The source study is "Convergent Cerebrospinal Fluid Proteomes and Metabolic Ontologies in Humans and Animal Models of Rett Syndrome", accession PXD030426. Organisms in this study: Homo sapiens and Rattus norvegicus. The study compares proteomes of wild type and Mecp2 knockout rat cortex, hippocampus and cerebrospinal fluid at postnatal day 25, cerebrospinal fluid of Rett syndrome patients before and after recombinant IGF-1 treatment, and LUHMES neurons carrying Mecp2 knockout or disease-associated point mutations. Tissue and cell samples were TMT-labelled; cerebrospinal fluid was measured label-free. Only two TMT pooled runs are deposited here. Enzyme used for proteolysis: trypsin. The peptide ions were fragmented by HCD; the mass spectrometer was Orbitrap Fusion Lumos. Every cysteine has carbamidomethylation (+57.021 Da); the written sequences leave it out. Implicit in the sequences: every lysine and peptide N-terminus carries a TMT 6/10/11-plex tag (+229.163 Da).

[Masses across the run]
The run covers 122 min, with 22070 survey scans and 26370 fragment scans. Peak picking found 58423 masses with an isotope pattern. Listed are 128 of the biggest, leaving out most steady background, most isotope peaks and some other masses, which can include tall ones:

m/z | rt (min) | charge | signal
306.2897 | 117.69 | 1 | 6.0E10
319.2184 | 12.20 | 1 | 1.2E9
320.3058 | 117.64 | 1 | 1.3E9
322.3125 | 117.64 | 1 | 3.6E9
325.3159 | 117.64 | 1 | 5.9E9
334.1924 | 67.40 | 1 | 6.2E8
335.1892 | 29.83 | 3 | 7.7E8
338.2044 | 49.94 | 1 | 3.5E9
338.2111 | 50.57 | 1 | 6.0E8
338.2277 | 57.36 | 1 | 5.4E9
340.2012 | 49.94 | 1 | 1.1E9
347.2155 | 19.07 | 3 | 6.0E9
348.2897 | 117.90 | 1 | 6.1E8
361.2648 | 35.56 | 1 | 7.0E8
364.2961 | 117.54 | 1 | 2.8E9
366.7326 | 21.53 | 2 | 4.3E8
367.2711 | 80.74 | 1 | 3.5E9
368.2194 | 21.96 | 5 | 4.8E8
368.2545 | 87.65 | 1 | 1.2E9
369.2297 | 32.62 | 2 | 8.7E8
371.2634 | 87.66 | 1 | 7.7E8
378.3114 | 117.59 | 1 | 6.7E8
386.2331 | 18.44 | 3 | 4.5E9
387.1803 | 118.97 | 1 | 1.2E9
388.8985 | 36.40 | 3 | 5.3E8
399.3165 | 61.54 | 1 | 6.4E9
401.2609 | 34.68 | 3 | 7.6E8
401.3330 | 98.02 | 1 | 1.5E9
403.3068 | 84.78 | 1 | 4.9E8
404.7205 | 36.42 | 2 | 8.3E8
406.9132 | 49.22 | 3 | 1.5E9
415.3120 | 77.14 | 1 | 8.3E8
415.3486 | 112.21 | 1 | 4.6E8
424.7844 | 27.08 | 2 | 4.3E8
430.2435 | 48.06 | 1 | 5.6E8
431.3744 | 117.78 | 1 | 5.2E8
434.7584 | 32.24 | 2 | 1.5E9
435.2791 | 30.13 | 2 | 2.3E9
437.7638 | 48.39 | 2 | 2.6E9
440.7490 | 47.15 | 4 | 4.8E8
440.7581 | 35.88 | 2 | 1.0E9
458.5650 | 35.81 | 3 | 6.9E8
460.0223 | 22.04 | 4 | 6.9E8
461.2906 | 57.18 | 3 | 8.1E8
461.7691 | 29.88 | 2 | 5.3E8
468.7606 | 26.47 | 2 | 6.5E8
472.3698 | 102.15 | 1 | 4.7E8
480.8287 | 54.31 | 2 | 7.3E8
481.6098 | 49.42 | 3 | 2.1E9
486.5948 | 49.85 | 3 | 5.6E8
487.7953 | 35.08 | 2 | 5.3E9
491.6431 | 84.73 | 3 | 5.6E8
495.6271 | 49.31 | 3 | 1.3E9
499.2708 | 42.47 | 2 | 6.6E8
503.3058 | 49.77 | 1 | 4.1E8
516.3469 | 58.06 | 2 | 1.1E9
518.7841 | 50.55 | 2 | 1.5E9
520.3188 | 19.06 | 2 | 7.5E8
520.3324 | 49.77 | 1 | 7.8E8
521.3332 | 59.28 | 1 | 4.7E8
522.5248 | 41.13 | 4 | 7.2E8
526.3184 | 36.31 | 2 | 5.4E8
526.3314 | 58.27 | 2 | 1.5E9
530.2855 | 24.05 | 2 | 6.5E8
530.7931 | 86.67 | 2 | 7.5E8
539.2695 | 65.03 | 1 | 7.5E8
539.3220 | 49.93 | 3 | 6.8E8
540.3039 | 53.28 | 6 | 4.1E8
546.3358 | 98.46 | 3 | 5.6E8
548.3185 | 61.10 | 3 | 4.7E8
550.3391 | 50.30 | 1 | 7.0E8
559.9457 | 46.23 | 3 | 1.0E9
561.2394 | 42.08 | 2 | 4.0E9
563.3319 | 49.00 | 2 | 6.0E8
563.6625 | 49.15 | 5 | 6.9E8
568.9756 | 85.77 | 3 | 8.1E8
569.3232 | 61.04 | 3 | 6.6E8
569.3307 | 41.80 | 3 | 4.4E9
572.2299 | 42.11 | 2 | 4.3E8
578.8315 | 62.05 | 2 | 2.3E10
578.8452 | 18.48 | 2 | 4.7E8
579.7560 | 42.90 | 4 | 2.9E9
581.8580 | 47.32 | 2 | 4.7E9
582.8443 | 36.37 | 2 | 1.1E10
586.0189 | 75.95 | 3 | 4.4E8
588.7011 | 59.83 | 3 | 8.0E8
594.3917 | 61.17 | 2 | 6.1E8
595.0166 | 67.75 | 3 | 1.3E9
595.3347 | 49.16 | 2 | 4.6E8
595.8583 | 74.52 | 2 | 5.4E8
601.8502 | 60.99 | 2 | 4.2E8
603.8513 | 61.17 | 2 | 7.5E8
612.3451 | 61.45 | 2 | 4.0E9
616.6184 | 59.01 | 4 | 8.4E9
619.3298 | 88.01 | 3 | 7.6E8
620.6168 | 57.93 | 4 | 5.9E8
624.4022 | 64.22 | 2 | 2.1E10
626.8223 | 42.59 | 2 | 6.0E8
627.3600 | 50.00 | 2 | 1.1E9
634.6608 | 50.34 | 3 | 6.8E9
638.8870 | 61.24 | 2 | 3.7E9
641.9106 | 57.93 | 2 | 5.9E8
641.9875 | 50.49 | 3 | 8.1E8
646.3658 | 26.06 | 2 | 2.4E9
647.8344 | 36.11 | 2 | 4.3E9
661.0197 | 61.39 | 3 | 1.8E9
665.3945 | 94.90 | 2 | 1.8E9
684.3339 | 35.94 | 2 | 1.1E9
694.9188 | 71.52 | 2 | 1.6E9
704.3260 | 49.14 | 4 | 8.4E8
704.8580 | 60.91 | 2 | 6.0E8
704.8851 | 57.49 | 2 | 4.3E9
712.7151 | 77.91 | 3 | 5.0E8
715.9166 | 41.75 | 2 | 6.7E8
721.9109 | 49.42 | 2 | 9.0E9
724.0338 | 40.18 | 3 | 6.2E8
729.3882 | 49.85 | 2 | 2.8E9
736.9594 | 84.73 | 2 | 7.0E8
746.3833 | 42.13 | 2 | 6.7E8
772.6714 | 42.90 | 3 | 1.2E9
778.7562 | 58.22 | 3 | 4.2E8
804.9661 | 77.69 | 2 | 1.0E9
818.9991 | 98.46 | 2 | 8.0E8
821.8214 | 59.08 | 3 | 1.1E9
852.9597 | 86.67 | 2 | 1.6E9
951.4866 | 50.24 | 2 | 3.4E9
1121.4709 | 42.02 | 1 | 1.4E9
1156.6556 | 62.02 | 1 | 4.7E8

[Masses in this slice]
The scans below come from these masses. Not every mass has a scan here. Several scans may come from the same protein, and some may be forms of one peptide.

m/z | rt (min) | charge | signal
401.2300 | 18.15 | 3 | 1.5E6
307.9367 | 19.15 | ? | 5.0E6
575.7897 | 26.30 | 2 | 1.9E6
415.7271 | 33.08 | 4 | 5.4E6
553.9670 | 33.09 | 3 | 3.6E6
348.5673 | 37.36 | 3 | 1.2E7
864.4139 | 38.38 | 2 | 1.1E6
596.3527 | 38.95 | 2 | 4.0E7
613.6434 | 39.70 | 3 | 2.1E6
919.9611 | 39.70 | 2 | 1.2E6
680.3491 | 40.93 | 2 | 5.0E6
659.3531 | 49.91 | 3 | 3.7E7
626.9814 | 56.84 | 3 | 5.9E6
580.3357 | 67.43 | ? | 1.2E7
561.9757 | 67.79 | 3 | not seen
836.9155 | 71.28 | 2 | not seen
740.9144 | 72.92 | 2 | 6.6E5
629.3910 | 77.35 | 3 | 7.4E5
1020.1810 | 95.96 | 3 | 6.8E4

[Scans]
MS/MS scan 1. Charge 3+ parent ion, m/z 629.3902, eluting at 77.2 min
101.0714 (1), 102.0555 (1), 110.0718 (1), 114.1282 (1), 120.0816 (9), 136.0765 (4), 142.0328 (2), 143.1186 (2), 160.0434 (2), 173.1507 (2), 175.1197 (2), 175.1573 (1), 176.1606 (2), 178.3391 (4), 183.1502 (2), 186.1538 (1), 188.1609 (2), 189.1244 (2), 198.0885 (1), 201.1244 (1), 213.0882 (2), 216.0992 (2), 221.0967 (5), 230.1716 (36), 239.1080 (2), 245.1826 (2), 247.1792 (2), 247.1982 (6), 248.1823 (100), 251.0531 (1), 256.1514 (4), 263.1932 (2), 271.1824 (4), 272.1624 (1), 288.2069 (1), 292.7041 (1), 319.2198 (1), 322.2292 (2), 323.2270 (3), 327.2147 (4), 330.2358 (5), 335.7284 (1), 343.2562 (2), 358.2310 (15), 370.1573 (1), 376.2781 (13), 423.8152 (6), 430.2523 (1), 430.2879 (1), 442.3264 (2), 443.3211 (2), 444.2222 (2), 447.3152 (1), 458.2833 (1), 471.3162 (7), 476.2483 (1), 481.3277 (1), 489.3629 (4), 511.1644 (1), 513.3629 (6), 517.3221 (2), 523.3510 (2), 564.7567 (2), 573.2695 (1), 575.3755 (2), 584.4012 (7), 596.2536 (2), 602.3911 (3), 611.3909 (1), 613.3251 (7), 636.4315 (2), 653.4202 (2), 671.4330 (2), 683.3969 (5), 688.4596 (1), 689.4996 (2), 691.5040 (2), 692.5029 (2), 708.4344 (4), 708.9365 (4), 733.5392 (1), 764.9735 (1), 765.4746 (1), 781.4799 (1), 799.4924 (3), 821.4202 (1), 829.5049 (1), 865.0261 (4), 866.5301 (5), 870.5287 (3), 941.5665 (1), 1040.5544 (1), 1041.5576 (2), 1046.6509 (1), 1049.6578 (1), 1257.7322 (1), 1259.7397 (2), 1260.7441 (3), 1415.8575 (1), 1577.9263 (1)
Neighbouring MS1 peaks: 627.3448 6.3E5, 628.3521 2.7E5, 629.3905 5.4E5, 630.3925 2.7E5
What each peak is: 376.2781 [y1 +K], 733.5392 [y2 +K], 423.8152 [y3++ +L], 481.3277 [y4++ +D], 602.3911 [y6++ +LE], 1415.8575 [y8 +PD], 708.4344 [y8++], 764.9735 [y9++ +L], 358.2310 [b1 +Q], 471.3162 [b2 +L], 683.3969 [b4 +PD], 1040.5544 [b7 +LED], 330.2358 [a1], 443.3211 [a2], 101.0714 [imm(Q)], 102.0555 [imm(E)], 230.1716 [tag ion], 708.9365 [y8++ M+1], 765.4746 [y9++ M+1], 1041.5576 [b7 M+1]
Call: QLPDLEDLKK (0.99)

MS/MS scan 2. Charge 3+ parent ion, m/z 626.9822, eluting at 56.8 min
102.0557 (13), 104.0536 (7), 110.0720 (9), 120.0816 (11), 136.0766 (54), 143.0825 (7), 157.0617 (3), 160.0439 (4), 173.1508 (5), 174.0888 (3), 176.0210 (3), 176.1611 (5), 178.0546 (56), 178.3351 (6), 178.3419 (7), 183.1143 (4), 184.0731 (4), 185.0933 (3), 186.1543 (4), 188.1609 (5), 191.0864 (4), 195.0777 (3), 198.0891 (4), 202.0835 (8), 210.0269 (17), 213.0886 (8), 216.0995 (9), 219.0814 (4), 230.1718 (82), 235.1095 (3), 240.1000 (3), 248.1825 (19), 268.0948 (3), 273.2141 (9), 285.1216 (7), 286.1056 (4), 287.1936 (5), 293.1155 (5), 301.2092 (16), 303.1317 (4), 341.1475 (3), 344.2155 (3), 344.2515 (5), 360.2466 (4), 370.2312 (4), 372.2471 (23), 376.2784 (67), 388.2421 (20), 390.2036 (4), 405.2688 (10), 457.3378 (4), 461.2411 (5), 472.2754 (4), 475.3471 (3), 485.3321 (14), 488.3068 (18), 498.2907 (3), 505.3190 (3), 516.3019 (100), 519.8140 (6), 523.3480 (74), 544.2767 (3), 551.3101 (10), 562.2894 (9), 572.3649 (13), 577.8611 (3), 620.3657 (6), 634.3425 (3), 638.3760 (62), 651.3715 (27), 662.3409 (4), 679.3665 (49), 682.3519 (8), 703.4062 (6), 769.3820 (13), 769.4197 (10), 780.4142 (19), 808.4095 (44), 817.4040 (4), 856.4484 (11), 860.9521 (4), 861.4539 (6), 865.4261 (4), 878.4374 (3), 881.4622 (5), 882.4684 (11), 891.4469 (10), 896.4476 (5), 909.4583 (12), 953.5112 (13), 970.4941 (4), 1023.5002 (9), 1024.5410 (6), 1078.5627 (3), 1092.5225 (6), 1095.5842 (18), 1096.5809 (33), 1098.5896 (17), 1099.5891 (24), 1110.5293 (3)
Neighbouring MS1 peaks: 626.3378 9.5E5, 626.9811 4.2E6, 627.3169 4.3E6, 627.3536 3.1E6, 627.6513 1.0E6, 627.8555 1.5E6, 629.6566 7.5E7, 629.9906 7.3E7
What each peak is: 376.2784 [y1 +K], 523.3480 [y2 +F], 638.3760 [y3 +D], 769.4197 [y4 +M], 856.4484 [y5 +S], 970.4941 [y6 +N], 287.1936 [b1 +G], 388.2421 [b2 +T], 516.3019 [b3 +Q], 679.3665 [b4 +Y], 808.4095 [b5 +E], 909.4583 [b6 +T], 1023.5002 [b7 +N], 1110.5293 [b8 +S], 620.3657 [y3-H2O], 370.2312 [b2-H2O], 498.2907 [b3-H2O], 662.3409 [b4-NH3], 891.4469 [b6-H2O], 1092.5225 [b8-H2O], 360.2466 [a2], 488.3068 [a3], 651.3715 [a4], 780.4142 [a5], 881.4622 [a6], 174.0888 [internal NS-CO], 184.0731 [internal NS-H2O], 191.0864 [internal SM-CO], 198.0891 [internal TN-H2O], 202.0835 [internal NS], 216.0995 [internal TN], 219.0814 [internal SM], 285.1216 [internal TNS-H2O], 293.1155 [internal YE], 303.1317 [internal TNS], 102.0557 [imm(E)], 104.0536 [imm(M)], 120.0816 [imm(F)], 136.0766 [imm(Y)], 230.1718 [tag ion]
Call: GTQYETNSMDFK (0.99)

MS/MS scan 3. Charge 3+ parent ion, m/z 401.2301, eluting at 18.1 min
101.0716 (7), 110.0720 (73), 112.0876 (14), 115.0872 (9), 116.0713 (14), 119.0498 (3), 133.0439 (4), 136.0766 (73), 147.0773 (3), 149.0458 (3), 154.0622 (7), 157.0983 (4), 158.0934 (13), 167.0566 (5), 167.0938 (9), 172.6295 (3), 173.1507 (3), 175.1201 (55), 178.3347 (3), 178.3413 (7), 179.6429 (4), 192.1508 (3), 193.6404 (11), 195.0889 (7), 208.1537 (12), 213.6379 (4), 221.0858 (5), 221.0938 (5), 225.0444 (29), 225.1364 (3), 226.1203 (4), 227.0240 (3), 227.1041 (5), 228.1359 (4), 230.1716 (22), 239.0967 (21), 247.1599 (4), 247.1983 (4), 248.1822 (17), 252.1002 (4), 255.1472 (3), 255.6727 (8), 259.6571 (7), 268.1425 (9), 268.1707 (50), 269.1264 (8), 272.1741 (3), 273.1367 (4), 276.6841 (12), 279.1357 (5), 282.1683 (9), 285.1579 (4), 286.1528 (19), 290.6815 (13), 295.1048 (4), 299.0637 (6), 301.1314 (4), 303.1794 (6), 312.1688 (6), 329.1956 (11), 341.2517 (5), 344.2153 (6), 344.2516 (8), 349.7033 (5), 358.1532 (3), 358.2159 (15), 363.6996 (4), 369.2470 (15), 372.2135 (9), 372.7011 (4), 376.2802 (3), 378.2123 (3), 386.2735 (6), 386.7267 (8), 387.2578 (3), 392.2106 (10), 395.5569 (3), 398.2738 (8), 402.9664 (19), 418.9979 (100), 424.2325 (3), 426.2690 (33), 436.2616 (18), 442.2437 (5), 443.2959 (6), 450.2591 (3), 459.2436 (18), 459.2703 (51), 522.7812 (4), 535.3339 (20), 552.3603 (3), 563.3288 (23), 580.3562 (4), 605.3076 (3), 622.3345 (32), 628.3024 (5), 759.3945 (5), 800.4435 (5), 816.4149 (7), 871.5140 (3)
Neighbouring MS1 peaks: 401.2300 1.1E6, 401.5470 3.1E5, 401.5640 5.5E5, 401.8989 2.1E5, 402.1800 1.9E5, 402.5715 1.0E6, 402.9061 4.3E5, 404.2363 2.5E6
What each peak is: 175.1201 [y1 +R], 303.1794 [y2 +Q], 459.2703 [y4 +GV], 622.3345 [y5 +Y], 759.3945 [y6 +H], 816.4149 [y7 +G], 386.2735 [b1 +R], 193.6404 [b1++], 443.2959 [b2 +G], 580.3562 [b3 +H], 290.6815 [b3++], 372.2135 [b4++ +Y], 800.4435 [b5 +G], 450.2591 [b6++ +V], 158.0934 [y1-NH3], 286.1528 [y2-NH3], 442.2437 [y4-NH3], 605.3076 [y5-NH3], 426.2690 [b2-NH3], 213.6379 [b2-NH3++], 563.3288 [b3-NH3], 282.1683 [b3-NH3++], 363.6996 [b4-NH3++], 392.2106 [b5-NH3++], 552.3603 [a3], 395.5569 [precursor-NH3+++], 157.0983 [internal GV], 167.0938 [internal GH-CO], 195.0889 [internal GH], 221.0938 [internal YG], 228.1359 [internal VQ], 273.1367 [internal HY-CO], 285.1579 [internal GVQ], 301.1314 [internal HY], 358.1532 [internal GHY], 101.0716 [imm(Q)], 110.0720 [imm(H)], 112.0876 [imm(R-NH3)], 136.0766 [imm(Y)], 230.1716 [tag ion]
Call: RGHYGVQR (0.99)

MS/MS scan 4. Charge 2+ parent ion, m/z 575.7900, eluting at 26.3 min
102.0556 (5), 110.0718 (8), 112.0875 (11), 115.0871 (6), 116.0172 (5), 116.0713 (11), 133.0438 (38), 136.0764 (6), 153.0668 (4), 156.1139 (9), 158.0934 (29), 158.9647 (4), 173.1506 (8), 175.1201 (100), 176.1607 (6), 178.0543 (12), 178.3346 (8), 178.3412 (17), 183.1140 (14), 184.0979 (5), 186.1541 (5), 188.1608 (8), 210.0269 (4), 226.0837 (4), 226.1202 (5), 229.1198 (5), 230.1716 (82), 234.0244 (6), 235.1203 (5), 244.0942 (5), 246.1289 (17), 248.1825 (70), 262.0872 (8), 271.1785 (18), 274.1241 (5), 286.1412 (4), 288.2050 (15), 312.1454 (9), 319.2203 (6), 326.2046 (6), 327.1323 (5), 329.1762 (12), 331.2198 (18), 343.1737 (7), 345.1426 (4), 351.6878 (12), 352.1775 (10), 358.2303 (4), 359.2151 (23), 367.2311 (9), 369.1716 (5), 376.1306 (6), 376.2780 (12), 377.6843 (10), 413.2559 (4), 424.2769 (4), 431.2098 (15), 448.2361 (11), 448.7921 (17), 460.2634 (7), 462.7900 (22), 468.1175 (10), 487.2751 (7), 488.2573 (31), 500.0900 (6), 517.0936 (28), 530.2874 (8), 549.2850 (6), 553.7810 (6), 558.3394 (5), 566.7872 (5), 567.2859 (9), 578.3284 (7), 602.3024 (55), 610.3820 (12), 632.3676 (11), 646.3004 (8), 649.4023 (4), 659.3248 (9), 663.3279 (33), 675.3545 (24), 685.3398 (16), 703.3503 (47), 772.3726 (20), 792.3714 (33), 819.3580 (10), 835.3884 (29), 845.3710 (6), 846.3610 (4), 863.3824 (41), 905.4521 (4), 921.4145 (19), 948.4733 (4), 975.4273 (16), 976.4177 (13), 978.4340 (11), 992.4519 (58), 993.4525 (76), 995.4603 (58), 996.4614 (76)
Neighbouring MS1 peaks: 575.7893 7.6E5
What each peak is: 175.1201 [y1 +R], 288.2050 [y2 +L], 448.2361 [y3 +C], 549.2850 [y4 +T], 663.3279 [y5 +N], 792.3714 [y6 +E], 359.2151 [b1 +E], 488.2573 [b2 +E], 602.3024 [b3 +N], 703.3503 [b4 +T], 863.3824 [b5 +C], 158.0934 [y1-NH3], 271.1785 [y2-NH3], 431.2098 [y3-NH3], 646.3004 [y5-NH3], 685.3398 [b4-H2O], 845.3710 [b5-H2O], 846.3610 [b5-NH3], 331.2198 [a1], 460.2634 [a2], 675.3545 [a4], 835.3884 [a5], 566.7872 [precursor-H2O++], 567.2859 [precursor-NH3++], 327.1323 [internal ENT-H2O], 345.1426 [internal ENT], 376.1306 [internal NTC], 102.0556 [imm(E)], 112.0875 [imm(R-NH3)], 133.0438 [imm(C(cam))], 230.1716 [tag ion]
Call: EENTCLR (0.99)

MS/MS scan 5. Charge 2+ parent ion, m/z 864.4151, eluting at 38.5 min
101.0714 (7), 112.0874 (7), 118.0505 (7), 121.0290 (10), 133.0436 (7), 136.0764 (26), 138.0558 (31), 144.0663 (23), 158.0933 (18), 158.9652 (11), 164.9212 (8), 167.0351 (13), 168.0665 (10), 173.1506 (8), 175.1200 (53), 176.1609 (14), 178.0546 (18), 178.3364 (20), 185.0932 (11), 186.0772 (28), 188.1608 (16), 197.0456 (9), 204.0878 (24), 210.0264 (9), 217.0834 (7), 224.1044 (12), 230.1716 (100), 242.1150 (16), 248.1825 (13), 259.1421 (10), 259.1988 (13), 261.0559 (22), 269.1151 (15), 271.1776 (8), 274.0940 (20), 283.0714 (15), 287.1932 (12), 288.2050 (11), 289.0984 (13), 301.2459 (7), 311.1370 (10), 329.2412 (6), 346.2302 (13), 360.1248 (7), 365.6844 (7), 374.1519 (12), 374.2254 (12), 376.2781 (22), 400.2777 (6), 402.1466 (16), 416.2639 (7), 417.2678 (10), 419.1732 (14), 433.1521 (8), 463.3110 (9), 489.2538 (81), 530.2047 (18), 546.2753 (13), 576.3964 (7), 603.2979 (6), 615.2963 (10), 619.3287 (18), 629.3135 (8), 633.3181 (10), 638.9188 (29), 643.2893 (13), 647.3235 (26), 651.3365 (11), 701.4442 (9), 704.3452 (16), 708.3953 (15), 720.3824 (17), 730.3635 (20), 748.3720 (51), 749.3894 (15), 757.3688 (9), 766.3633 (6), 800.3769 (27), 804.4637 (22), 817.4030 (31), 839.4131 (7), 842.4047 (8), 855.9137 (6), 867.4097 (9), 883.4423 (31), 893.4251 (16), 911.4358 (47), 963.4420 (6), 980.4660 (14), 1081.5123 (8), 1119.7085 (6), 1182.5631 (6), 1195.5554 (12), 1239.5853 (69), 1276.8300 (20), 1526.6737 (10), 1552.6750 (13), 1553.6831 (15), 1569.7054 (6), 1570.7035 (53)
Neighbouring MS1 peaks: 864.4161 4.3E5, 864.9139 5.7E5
What each peak is: 175.1200 [y1 +R], 288.2050 [y2 +L], 416.2639 [y3 +Q], 633.3181 [y5 +GC], 817.4030 [y7 +PS], 980.4660 [y8 +Y], 1081.5123 [y9 +T], 1182.5631 [y10 +T], 1239.5853 [y11 +G], 287.1932 [b1 +G], 374.2254 [b2 +S], 489.2538 [b3 +D], 546.2753 [b4 +G], 647.3235 [b5 +T], 748.3720 [b6 +T], 911.4358 [b7 +Y], 158.0933 [y1-NH3], 271.1776 [y2-NH3], 800.3769 [y7-NH3], 963.4420 [y8-NH3], 629.3135 [b5-H2O], 730.3635 [b6-H2O], 893.4251 [b7-H2O], 259.1988 [a1], 346.2302 [a2], 619.3287 [a5], 883.4423 [a7], 855.9137 [precursor-NH3++], 224.1044 [internal PSG-H2O], 242.1150 [internal PSG], 402.1466 [internal PSGC], 433.1521 [internal SGCQ], 530.2047 [internal PSGCQ], 643.2893 [internal PSGCQL], 101.0714 [imm(Q)], 112.0874 [imm(R-NH3)], 133.0436 [imm(C(cam))], 136.0764 [imm(Y)], 230.1716 [tag ion]
Call: GSDGTTYPSGCQLR (0.99)

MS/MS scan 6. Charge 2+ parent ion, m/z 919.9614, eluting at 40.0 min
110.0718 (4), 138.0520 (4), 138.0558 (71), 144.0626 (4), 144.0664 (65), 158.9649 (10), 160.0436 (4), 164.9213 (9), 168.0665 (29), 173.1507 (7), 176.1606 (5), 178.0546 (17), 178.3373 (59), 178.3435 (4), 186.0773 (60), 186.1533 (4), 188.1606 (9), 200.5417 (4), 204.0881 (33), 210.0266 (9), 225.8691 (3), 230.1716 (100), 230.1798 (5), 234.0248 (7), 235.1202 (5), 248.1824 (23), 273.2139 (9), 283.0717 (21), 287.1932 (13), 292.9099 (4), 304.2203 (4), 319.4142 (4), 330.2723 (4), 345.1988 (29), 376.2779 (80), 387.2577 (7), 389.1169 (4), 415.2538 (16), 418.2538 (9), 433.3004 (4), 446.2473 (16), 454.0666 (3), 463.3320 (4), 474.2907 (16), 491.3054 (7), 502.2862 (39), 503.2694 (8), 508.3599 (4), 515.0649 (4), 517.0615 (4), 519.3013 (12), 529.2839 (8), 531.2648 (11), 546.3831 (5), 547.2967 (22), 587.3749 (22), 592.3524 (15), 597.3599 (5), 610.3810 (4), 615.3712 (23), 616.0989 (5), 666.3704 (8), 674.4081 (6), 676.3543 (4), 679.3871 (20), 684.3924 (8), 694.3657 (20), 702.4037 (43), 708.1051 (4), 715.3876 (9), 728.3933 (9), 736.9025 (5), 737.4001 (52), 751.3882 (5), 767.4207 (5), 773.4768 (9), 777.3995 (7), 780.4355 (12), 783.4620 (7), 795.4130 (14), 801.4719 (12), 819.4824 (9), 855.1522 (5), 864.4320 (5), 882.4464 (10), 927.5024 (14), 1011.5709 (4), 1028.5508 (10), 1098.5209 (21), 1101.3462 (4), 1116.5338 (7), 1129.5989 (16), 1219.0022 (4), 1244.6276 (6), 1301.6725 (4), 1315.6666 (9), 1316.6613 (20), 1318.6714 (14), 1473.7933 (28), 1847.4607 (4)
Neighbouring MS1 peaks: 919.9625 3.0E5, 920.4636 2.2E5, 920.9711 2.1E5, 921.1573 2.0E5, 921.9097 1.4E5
What each peak is: 376.2779 [y1 +K], 491.3054 [y2 +D], 592.3524 [y3 +T], 679.3871 [y4 +S], 780.4355 [y5 +T], 927.5024 [y6 +F], 1028.5508 [y7 +T], 1129.5989 [y8 +T], 345.1988 [b1 +D], 446.2473 [b2 +T], 547.2967 [b3 +T], 694.3657 [b4 +F], 795.4130 [b5 +T], 882.4464 [b6 +S], 1098.5209 [b8 +TD], 529.2839 [b3-H2O], 676.3543 [b4-H2O], 777.3995 [b5-H2O], 864.4320 [b6-H2O], 418.2538 [a2], 519.3013 [a3], 666.3704 [a4], 767.4207 [a5], 138.0558 [HexNAc fragment oxonium], 144.0664 [HexNAc fragment oxonium], 168.0665 [HexNAc-2H2O oxonium], 186.0773 [HexNAc-H2O oxonium], 204.0881 [HexNAc oxonium], 737.4001 [Y0++], 1473.7933 [Y0], 230.1716 [tag ion]
Call: DTTFTSTDK plus O-linked sugar of composition HexNAc1Hex1 (+365.132 Da), site not determined (0.90)

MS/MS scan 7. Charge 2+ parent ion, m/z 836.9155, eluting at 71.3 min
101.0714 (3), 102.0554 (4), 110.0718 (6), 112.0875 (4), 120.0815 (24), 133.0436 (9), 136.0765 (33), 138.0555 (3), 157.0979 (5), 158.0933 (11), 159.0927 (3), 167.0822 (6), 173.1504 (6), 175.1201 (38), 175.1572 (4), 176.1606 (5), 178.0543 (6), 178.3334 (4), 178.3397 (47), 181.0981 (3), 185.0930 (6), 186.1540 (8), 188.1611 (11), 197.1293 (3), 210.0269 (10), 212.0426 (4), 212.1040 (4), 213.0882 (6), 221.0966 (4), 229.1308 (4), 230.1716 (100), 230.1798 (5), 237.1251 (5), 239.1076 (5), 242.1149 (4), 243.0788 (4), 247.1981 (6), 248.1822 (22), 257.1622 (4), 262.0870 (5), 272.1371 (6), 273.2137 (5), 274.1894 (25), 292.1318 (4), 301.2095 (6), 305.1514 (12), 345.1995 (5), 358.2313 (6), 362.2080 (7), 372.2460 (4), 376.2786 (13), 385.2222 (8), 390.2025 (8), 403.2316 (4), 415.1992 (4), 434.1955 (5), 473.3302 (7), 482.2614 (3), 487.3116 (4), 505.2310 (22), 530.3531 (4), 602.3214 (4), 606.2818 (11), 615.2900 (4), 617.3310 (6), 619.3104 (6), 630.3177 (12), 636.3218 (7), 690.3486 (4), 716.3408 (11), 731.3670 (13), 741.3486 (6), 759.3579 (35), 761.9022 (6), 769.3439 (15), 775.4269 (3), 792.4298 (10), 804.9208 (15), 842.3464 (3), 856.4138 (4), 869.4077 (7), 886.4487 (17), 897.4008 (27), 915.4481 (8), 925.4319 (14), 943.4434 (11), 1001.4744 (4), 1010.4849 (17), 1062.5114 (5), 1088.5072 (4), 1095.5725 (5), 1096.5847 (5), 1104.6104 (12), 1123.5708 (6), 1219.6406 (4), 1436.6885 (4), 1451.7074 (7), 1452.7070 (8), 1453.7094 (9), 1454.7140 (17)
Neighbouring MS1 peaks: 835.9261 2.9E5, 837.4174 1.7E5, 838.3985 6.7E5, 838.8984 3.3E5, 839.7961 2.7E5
What each peak is: 175.1201 [y1 +R], 274.1894 [y2 +V], 403.2316 [y3 +E], 390.2025 [b1 +C], 505.2310 [b2 +D], 606.2818 [b3 +T], 769.3439 [b4 +Y], 897.4008 [b5 +Q], 1010.4849 [b6 +L], 1123.5708 [b7 +I], 158.0933 [y1-NH3], 257.1622 [y2-NH3], 385.2222 [y3-H2O], 1104.6104 [y9-CH4SO], 1219.6406 [y10-CH4SO], 362.2080 [a1], 741.3486 [a4], 869.4077 [a5], 1095.5725 [a7], 804.9208 [precursor-CH4SO++], 101.0714 [imm(Q)], 102.0554 [imm(E)], 112.0875 [imm(R-NH3)], 133.0436 [imm(C(cam))], 136.0765 [imm(Y)], 230.1716 [tag ion], 1096.5847 [a7 M+1]
Call: CDTYQLIM[Oxidation]EVR (0.99)

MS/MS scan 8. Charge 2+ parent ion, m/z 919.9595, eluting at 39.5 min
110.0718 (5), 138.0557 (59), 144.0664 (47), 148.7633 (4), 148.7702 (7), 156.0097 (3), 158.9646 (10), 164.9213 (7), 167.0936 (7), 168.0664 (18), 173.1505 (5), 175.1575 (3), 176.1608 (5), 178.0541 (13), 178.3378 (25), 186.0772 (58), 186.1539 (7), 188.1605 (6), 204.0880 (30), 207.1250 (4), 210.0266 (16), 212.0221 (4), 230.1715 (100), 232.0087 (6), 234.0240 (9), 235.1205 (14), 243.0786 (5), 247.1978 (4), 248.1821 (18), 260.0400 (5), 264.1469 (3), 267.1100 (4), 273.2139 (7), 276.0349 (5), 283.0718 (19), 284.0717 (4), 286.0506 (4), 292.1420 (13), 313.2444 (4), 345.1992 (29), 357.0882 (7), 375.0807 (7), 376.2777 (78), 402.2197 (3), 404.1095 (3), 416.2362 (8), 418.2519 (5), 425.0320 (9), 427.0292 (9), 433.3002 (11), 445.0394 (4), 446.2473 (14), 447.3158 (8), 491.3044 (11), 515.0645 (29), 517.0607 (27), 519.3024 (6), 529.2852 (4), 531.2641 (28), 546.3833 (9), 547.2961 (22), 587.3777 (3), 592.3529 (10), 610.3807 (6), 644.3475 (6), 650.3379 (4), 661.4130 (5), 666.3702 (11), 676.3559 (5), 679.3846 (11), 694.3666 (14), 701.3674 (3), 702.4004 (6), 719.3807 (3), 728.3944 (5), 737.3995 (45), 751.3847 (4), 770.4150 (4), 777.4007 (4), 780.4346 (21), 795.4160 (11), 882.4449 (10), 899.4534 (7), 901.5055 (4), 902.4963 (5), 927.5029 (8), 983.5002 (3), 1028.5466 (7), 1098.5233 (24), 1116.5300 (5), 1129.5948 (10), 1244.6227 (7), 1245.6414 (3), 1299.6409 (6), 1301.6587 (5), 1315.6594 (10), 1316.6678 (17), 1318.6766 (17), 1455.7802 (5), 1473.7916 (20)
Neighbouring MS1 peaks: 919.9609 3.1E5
What each peak is: 376.2777 [y1 +K], 491.3044 [y2 +D], 592.3529 [y3 +T], 679.3846 [y4 +S], 780.4346 [y5 +T], 927.5029 [y6 +F], 1028.5466 [y7 +T], 1129.5948 [y8 +T], 345.1992 [b1 +D], 446.2473 [b2 +T], 547.2961 [b3 +T], 694.3666 [b4 +F], 795.4160 [b5 +T], 882.4449 [b6 +S], 983.5002 [b7 +T], 1098.5233 [b8 +D], 529.2852 [b3-H2O], 676.3559 [b4-H2O], 777.4007 [b5-H2O], 418.2519 [a2], 519.3024 [a3], 666.3702 [a4], 138.0557 [HexNAc fragment oxonium], 144.0664 [HexNAc fragment oxonium], 168.0664 [HexNAc-2H2O oxonium], 186.0772 [HexNAc-H2O oxonium], 204.0880 [HexNAc oxonium], 737.3995 [Y0++], 1473.7916 [Y0], 230.1715 [tag ion]
Call: DTTFTSTDK with O-linked sugar of composition HexNAc1Hex1 (+365.132 Da); the site is not settled (0.90)

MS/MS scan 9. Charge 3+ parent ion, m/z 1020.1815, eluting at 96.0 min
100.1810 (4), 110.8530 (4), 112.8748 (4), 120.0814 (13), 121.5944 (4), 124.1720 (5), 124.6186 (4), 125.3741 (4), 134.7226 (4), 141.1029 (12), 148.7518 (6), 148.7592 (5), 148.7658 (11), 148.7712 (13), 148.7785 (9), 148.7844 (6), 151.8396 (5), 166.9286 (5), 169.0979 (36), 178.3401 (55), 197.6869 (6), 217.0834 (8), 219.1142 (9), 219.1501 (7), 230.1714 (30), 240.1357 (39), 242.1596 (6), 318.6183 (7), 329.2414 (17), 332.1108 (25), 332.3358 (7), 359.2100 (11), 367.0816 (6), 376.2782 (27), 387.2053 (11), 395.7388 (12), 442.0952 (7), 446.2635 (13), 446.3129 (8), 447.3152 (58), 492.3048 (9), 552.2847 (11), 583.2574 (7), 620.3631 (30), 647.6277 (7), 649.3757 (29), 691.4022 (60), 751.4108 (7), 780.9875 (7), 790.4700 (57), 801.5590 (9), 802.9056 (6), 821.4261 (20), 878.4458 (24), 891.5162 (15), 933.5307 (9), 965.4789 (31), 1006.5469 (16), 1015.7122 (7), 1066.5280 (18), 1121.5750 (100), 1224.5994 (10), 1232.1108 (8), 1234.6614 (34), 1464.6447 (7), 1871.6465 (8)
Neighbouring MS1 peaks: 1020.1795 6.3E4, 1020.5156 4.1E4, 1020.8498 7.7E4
What each peak is: 376.2782 [y1 +K], 447.3152 [y2 +A], 649.3757 [y4 +SD], 821.4261 [y6 +GD], 878.4458 [y7 +G], 965.4789 [y8 +S], 1066.5280 [y9 +T], 1224.5994 [y11 +GT], 329.2414 [b1 +V], 492.3048 [b2 +Y], 620.3631 [b3 +Q], 691.4022 [b4 +A], 790.4700 [b5 +V], 891.5162 [b6 +T], 1006.5469 [b7 +D], 1121.5750 [b8 +D], 1234.6614 [b9 +L], 141.1029 [internal PA-CO], 169.0979 [internal PA], 217.0834 [internal TD], 219.1142 [internal AF], 240.1357 [internal PAA], 332.1108 [internal TDD], 387.2053 [internal PAAF], 120.0814 [imm(F)], 230.1714 [tag ion]
Call: VYQAVTDDLPAAFVDGTTSGGDSDAK (0.99)

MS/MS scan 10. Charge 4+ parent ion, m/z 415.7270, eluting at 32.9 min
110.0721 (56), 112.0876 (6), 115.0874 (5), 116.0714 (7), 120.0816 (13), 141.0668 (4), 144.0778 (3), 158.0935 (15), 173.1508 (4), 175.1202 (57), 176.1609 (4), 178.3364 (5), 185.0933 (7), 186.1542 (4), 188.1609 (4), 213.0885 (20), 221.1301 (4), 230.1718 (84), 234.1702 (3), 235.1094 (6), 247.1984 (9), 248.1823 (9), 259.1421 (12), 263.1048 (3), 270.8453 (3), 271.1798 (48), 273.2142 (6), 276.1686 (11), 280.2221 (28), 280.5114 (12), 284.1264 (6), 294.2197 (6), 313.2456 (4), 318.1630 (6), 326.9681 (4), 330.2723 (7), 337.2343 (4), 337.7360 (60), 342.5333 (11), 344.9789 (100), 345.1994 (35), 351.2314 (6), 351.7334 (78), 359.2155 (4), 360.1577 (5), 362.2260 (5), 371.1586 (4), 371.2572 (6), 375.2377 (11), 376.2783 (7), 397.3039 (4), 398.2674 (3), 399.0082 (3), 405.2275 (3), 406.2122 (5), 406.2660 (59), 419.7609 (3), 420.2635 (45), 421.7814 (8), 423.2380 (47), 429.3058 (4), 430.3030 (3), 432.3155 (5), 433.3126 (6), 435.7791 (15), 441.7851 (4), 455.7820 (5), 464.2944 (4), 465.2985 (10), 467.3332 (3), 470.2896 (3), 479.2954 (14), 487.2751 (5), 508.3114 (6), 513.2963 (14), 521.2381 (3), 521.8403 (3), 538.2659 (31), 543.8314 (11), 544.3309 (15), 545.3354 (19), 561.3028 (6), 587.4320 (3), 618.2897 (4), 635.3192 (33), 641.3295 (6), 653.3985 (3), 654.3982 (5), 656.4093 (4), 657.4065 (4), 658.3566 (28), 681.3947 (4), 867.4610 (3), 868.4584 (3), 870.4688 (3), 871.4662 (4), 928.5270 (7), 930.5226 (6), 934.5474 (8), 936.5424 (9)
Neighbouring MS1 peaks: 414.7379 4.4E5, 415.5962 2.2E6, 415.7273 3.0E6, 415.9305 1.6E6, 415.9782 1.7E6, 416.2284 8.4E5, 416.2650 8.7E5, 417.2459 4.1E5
What each peak is: 175.1202 [y1 +R], 276.1686 [y2 +T], 423.2380 [y3 +F], 538.2659 [y4 +D], 635.3192 [y5 +P], 318.1630 [y5++], 658.3566 [y9++], 345.1994 [b1 +D], 351.7334 [b2++ +K], 420.2635 [b3++ +H], 280.5114 [b3+++], 455.7820 [b4++ +A], 513.2963 [b5++ +D], 342.5333 [b5+++], 158.0935 [y1-NH3], 259.1421 [y2-NH3], 405.2275 [y3-H2O], 406.2122 [y3-NH3], 521.2381 [y4-NH3], 618.2897 [y5-NH3], 284.1264 [internal ADP], 360.1577 [internal PDF], 681.3947 [internal KHAD], 110.0721 [imm(H)], 112.0876 [imm(R-NH3)], 120.0816 [imm(F)], 230.1718 [tag ion]
Call: DKHADPDFTR (0.99)

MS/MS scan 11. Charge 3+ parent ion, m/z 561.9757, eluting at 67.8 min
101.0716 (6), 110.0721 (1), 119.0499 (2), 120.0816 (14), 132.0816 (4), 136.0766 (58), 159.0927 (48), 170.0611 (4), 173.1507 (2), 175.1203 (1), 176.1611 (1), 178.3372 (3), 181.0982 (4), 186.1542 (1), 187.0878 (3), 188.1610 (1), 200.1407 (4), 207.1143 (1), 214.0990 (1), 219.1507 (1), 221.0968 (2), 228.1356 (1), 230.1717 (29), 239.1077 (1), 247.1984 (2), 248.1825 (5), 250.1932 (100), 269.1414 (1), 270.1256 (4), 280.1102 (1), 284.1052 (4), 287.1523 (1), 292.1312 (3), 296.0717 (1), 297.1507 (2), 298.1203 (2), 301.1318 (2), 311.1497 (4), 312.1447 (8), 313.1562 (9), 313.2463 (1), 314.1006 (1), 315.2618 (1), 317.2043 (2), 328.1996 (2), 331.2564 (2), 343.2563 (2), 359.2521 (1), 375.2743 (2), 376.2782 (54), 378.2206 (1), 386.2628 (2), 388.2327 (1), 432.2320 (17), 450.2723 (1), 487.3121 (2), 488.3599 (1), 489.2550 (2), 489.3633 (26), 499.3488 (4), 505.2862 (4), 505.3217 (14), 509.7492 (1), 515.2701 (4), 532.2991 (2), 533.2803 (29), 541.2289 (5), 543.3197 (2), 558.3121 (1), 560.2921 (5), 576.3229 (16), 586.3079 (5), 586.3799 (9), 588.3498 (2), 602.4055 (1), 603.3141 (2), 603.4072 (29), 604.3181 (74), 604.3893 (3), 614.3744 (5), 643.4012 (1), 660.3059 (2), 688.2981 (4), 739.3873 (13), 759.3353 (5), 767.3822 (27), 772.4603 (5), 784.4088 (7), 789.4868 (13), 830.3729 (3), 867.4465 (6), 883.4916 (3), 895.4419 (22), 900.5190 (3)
What each peak is: 376.2782 [y1 +K], 489.3633 [y2 +L], 603.4072 [y3 +N], 789.4868 [y4 +W], 576.3229 [y7++ +AYQ], 317.2043 [b1 +S], 432.2320 [b2 +D], 533.2803 [b3 +T], 604.3181 [b4 +A], 767.3822 [b5 +Y], 895.4419 [b6 +Q], 359.2521 [y1-NH3], 586.3799 [y3-NH3], 772.4603 [y4-NH3], 900.5190 [y5-NH3], 532.2991 [y6-NH3++], 515.2701 [b3-H2O], 586.3079 [b4-H2O], 505.2862 [a3], 739.3873 [a5], 867.4465 [a6], 200.1407 [internal NL-CO], 228.1356 [internal NL], 292.1312 [internal YQ], 301.1318 [internal WN], 101.0716 [imm(Q)], 136.0766 [imm(Y)], 159.0927 [imm(W)], 230.1717 [tag ion]
Call: SDTAYQWNLK (0.99)

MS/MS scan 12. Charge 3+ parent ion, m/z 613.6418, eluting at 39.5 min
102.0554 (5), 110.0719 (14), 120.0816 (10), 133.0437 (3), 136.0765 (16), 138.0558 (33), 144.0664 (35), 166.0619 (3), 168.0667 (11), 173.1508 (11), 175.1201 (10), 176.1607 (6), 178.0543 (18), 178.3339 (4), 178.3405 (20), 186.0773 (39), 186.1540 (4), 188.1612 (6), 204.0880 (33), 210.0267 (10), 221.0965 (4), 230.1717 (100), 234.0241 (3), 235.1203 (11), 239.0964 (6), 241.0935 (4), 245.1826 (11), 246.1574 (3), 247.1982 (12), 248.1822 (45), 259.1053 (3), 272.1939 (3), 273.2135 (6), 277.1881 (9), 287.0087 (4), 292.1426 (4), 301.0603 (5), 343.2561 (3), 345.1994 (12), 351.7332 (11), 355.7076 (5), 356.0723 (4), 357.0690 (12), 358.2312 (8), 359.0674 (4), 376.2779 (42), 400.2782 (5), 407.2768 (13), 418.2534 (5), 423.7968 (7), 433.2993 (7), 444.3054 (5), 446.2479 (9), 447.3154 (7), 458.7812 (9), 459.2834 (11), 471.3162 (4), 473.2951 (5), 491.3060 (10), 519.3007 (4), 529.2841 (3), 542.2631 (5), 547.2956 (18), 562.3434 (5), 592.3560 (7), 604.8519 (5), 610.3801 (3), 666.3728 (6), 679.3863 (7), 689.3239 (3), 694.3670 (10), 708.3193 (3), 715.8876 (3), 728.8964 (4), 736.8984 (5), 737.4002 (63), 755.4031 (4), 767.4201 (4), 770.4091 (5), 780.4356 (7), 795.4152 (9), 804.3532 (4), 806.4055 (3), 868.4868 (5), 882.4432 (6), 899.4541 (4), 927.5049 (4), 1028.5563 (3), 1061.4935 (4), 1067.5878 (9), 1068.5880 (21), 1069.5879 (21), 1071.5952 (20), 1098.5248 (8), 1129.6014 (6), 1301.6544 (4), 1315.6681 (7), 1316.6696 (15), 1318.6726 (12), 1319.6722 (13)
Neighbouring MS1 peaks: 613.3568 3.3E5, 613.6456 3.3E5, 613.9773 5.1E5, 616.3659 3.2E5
What each peak is: 376.2779 [y1 +K], 491.3060 [y2 +D], 246.1574 [y2++], 592.3560 [y3 +T], 679.3863 [y4 +S], 780.4356 [y5 +T], 927.5049 [y6 +F], 1028.5563 [y7 +T], 1129.6014 [y8 +T], 345.1994 [b1 +D], 446.2479 [b2 +T], 547.2956 [b3 +T], 694.3670 [b4 +F], 795.4152 [b5 +T], 882.4432 [b6 +S], 1098.5248 [b8 +TD], 473.2951 [y2-H2O], 529.2841 [b3-H2O], 418.2534 [a2], 519.3007 [a3], 666.3728 [a4], 767.4201 [a5], 138.0558 [HexNAc fragment oxonium], 144.0664 [HexNAc fragment oxonium], 168.0667 [HexNAc-2H2O oxonium], 186.0773 [HexNAc-H2O oxonium], 204.0880 [HexNAc oxonium], 737.4002 [Y0++], 120.0816 [imm(F)], 230.1717 [tag ion]
Call: DTTFTSTDK plus O-linked sugar of composition HexNAc1Hex1 (+365.132 Da), site not determined (0.90)

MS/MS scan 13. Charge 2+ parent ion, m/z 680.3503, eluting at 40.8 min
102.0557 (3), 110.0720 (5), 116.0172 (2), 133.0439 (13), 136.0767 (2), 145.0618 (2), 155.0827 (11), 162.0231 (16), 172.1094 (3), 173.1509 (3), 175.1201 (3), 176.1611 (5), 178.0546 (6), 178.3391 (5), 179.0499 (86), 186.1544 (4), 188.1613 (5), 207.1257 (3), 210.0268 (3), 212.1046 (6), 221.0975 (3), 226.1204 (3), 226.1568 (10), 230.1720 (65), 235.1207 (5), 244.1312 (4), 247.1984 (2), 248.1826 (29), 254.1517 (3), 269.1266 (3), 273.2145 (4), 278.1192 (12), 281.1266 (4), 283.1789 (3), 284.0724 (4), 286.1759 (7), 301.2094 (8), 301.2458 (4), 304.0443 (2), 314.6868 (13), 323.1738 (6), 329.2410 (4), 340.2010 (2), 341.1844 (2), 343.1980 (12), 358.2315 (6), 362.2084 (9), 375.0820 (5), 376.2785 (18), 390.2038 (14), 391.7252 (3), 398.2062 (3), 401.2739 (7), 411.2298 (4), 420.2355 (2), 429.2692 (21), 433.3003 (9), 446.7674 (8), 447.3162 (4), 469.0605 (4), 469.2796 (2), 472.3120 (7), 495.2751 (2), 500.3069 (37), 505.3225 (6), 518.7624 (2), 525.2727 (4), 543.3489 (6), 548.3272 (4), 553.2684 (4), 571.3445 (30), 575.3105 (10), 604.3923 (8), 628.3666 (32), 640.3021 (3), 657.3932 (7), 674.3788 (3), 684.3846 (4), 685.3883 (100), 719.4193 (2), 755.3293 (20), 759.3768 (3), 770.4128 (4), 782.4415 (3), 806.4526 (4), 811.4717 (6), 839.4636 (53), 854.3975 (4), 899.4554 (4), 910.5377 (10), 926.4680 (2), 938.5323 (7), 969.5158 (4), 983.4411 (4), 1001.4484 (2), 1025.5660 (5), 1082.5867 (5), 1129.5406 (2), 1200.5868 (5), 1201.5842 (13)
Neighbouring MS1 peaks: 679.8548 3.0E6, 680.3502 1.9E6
What each peak is: 179.0499 [y1 +C], 278.1192 [y2 +V], 301.2094 [b1 +A], 358.2315 [b2 +G], 429.2692 [b3 +A], 500.3069 [b4 +A], 571.3445 [b5 +A], 628.3666 [b6 +G], 685.3883 [b7 +G], 782.4415 [b8 +P], 839.4636 [b9 +G], 938.5323 [b10 +V], 1025.5660 [b11 +S], 1082.5867 [b12 +G], 273.2145 [a1], 401.2739 [a3], 472.3120 [a4], 543.3489 [a5], 657.3932 [a7], 811.4717 [a9], 910.5377 [a10], 145.0618 [internal SG], 155.0827 [internal GP], 212.1046 [internal GGP], 226.1204 [internal GVS-H2O], 244.1312 [internal GVS], 254.1517 [internal PGV], 269.1266 [internal GGPG], 341.1844 [internal PGVS], 343.1980 [internal VSGV], 398.2062 [internal PGVSG], 133.0439 [imm(C(cam))], 230.1720 [tag ion]
Call: AGAAAGGPGVSGVC (0.99)

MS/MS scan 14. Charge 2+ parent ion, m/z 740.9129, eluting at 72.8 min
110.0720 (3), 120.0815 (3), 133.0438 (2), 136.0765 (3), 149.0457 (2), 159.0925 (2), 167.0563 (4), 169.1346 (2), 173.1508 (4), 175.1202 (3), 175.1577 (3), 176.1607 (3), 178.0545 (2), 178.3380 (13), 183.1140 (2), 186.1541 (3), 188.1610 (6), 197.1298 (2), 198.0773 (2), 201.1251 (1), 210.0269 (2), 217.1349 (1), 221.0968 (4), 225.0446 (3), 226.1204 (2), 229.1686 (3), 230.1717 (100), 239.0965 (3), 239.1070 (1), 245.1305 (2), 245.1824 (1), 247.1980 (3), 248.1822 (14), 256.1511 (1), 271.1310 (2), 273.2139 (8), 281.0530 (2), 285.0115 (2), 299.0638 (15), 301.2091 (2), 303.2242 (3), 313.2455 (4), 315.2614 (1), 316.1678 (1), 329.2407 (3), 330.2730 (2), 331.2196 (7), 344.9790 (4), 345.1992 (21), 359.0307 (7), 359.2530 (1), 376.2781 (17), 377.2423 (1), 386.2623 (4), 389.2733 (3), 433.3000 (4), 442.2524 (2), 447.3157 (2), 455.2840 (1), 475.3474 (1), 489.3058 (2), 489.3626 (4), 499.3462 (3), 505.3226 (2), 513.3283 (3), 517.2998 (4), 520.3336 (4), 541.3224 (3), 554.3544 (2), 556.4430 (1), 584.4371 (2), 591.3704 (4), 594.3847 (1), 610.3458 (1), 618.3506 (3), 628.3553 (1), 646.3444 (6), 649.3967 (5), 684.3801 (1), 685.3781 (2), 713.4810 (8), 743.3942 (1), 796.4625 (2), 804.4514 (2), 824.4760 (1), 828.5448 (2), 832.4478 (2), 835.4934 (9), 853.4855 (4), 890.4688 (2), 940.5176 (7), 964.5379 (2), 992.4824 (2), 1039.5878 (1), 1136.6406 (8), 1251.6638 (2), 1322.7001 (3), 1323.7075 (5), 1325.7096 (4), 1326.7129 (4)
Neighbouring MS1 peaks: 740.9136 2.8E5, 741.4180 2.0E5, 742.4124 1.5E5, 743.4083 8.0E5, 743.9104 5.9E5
What each peak is: 376.2781 [y1 +K], 489.3626 [y2 +L], 649.3967 [y3 +C], 796.4625 [y4 +F], 853.4855 [y5 +G], 940.5176 [y6 +S], 1039.5878 [y7 +V], 1136.6406 [y8 +P], 345.1992 [b1 +D], 442.2524 [b2 +P], 541.3224 [b3 +V], 628.3553 [b4 +S], 685.3781 [b5 +G], 832.4478 [b6 +F], 992.4824 [b7 +C], 359.2530 [y1-NH3], 610.3458 [b4-H2O], 513.3283 [a3], 804.4514 [a6], 120.0815 [imm(F)], 133.0438 [imm(C(cam))], 230.1717 [tag ion]
Call: DPVSGFCLK (0.99)

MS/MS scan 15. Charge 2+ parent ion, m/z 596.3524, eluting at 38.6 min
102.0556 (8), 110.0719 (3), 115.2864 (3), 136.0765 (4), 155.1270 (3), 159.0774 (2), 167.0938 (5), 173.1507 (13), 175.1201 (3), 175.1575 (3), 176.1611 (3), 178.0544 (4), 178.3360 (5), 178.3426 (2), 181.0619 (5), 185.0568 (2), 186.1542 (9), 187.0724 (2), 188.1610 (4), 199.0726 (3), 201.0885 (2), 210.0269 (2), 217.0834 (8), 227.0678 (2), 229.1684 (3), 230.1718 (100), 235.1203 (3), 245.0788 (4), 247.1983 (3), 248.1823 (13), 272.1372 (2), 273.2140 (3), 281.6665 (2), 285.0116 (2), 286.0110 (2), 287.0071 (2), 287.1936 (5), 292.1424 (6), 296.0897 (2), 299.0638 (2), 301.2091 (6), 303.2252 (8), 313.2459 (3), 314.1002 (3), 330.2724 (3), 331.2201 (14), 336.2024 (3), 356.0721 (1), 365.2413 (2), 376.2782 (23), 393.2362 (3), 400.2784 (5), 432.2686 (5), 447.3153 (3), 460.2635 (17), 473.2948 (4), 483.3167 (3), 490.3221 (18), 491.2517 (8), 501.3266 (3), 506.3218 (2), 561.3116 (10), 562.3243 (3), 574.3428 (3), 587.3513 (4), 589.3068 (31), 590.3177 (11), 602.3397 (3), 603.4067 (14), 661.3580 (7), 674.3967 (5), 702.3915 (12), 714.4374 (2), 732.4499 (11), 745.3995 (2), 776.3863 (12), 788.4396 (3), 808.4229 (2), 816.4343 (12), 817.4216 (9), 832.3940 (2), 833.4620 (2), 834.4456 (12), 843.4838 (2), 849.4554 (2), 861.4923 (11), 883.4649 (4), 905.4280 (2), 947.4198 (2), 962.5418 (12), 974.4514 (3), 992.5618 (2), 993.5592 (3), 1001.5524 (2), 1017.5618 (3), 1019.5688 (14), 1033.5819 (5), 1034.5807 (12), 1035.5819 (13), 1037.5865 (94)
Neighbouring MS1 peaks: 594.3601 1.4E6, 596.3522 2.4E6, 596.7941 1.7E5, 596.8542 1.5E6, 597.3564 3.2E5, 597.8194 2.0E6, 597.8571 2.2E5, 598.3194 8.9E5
What each peak is: 376.2782 [y1 +K], 447.3153 [y2 +A], 732.4499 [y5 +DVA], 861.4923 [y6 +E], 331.2201 [b1 +T], 460.2635 [b2 +E], 745.3995 [b5 +DVA], 816.4343 [b6 +A], 501.3266 [y3-NH3], 714.4374 [y5-H2O], 843.4838 [y6-H2O], 303.2252 [a1], 432.2686 [a2], 788.4396 [a6], 587.3513 [precursor-H2O++], 102.0556 [imm(E)], 230.1718 [tag ion]
Call: TEDVAAK (0.60); or another sequence or form (0.40)

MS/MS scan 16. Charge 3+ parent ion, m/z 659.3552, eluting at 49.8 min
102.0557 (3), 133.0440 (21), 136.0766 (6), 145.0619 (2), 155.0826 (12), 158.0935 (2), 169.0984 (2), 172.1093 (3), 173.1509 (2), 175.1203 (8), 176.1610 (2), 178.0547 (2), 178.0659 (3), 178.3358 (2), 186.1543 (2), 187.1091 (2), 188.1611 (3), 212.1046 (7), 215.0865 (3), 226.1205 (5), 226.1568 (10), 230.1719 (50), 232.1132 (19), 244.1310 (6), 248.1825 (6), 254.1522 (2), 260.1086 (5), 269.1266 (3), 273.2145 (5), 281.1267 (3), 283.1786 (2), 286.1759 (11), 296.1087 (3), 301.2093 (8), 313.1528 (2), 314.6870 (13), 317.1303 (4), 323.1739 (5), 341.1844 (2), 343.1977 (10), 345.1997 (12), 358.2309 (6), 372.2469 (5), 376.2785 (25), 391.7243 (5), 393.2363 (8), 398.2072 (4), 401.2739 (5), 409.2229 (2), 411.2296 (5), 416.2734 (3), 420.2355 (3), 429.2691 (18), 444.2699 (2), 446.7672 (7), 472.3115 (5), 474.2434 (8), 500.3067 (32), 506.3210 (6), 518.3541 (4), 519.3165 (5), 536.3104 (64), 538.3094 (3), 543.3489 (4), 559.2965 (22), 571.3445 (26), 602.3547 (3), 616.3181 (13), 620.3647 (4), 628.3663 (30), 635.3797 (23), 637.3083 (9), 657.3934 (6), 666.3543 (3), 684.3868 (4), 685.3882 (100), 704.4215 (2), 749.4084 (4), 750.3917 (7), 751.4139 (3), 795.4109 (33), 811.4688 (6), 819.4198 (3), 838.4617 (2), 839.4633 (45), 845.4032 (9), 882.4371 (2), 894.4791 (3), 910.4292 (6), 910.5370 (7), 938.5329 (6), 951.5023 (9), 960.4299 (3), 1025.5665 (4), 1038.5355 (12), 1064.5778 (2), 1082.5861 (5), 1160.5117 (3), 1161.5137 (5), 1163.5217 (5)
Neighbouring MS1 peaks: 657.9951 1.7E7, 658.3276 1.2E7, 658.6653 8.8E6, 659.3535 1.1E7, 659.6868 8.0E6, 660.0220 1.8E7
Against scan 13, this peptide measures about 616.36 Da heavier. Shared peaks include scan 13's b4, b5, b6, b7, b9, b10, b11 and b12. Moved by the same mass: scan 13's y1 to 795.4109 (y4 here), y2 to 894.4791 (y5 here).
What each peak is: 376.2785 [y1 +K], 536.3104 [y2 +C], 635.3797 [y3 +V], 795.4109 [y4 +C], 398.2072 [y4++], 894.4791 [y5 +V], 951.5023 [y6 +G], 1038.5355 [y7 +S], 301.2093 [b1 +A], 358.2309 [b2 +G], 429.2691 [b3 +A], 500.3067 [b4 +A], 571.3445 [b5 +A], 628.3663 [b6 +G], 685.3882 [b7 +G], 839.4633 [b9 +PG], 938.5329 [b10 +V], 1025.5665 [b11 +S], 1082.5861 [b12 +G], 1064.5778 [b12-H2O], 273.2145 [a1], 401.2739 [a3], 472.3115 [a4], 543.3489 [a5], 657.3934 [a7], 811.4688 [a9], 910.5370 [a10], 145.0619 [internal SG], 155.0826 [internal GP], 169.0984 [internal VS-H2O], 187.1091 [internal VS], 212.1046 [internal GGP], 226.1205 [internal GVS-H2O], 232.1132 [internal VC-CO], 244.1310 [internal GVS], 254.1522 [internal PGV], 260.1086 [internal VC], 269.1266 [internal GGPG], 317.1303 [internal GVC], 341.1844 [internal PGVS], 343.1977 [internal VSGV], 133.0440 [imm(C(cam))], 230.1719 [tag ion]
Call: AGAAAGGPGVSGVCVCK (0.99)

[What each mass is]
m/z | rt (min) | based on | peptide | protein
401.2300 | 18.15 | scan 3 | RGHYGVQR | IGFBP7
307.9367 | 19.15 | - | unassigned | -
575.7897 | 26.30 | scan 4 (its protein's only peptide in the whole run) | EENTCLR | Sorl1 (rests on one peptide)
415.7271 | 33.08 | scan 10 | DKHADPDFTR | ITIH2
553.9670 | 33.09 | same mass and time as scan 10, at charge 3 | DKHADPDFTR | ITIH2
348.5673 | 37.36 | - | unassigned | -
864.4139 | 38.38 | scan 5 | GSDGTTYPSGCQLR | IGFBP7
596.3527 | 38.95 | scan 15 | TEDVAAK (uncertain) | -
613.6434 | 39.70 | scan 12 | DTTFTSTDK and O-linked sugar of composition HexNAc1Hex1 (+365.132 Da), position not fixed by the fragments | OMG
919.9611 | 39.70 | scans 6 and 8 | DTTFTSTDK + O-linked sugar of composition HexNAc1Hex1 (+365.132 Da) (site open) | OMG
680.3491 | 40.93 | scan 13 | AGAAAGGPGVSGVC | IGFBP7
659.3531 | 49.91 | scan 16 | AGAAAGGPGVSGVCVCK | IGFBP7
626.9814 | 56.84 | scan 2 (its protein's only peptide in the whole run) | GTQYETNSMDFK | CDH4 (rests on one peptide)
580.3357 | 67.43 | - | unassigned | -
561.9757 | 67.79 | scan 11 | SDTAYQWNLK | OMG
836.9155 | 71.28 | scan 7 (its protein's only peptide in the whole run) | CDTYQLIM[Oxidation]EVR | DSC1 (rests on one peptide)
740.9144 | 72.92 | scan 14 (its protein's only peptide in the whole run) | DPVSGFCLK | HMCN1 (rests on one peptide)
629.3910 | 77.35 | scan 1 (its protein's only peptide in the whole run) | QLPDLEDLKK | CHST15 (rests on one peptide)
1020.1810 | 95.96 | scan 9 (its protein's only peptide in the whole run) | VYQAVTDDLPAAFVDGTTSGGDSDAK | RGMB (rests on one peptide)

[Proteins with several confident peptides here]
- Scans 3, 5, 13 and 16: 4 peptides of Insulin-like growth factor-binding protein 7 (IGFBP7, Q16270, Homo sapiens). These scans cover residues 98-114, 121-134 and 198-205 of its 282 residues.
- Scans 6, 8, 11 and 12: 2 peptides of Oligodendrocyte-myelin glycoprotein (OMG, P23515, Homo sapiens). These scans cover residues 117-126 and 321-329 of its 440 residues.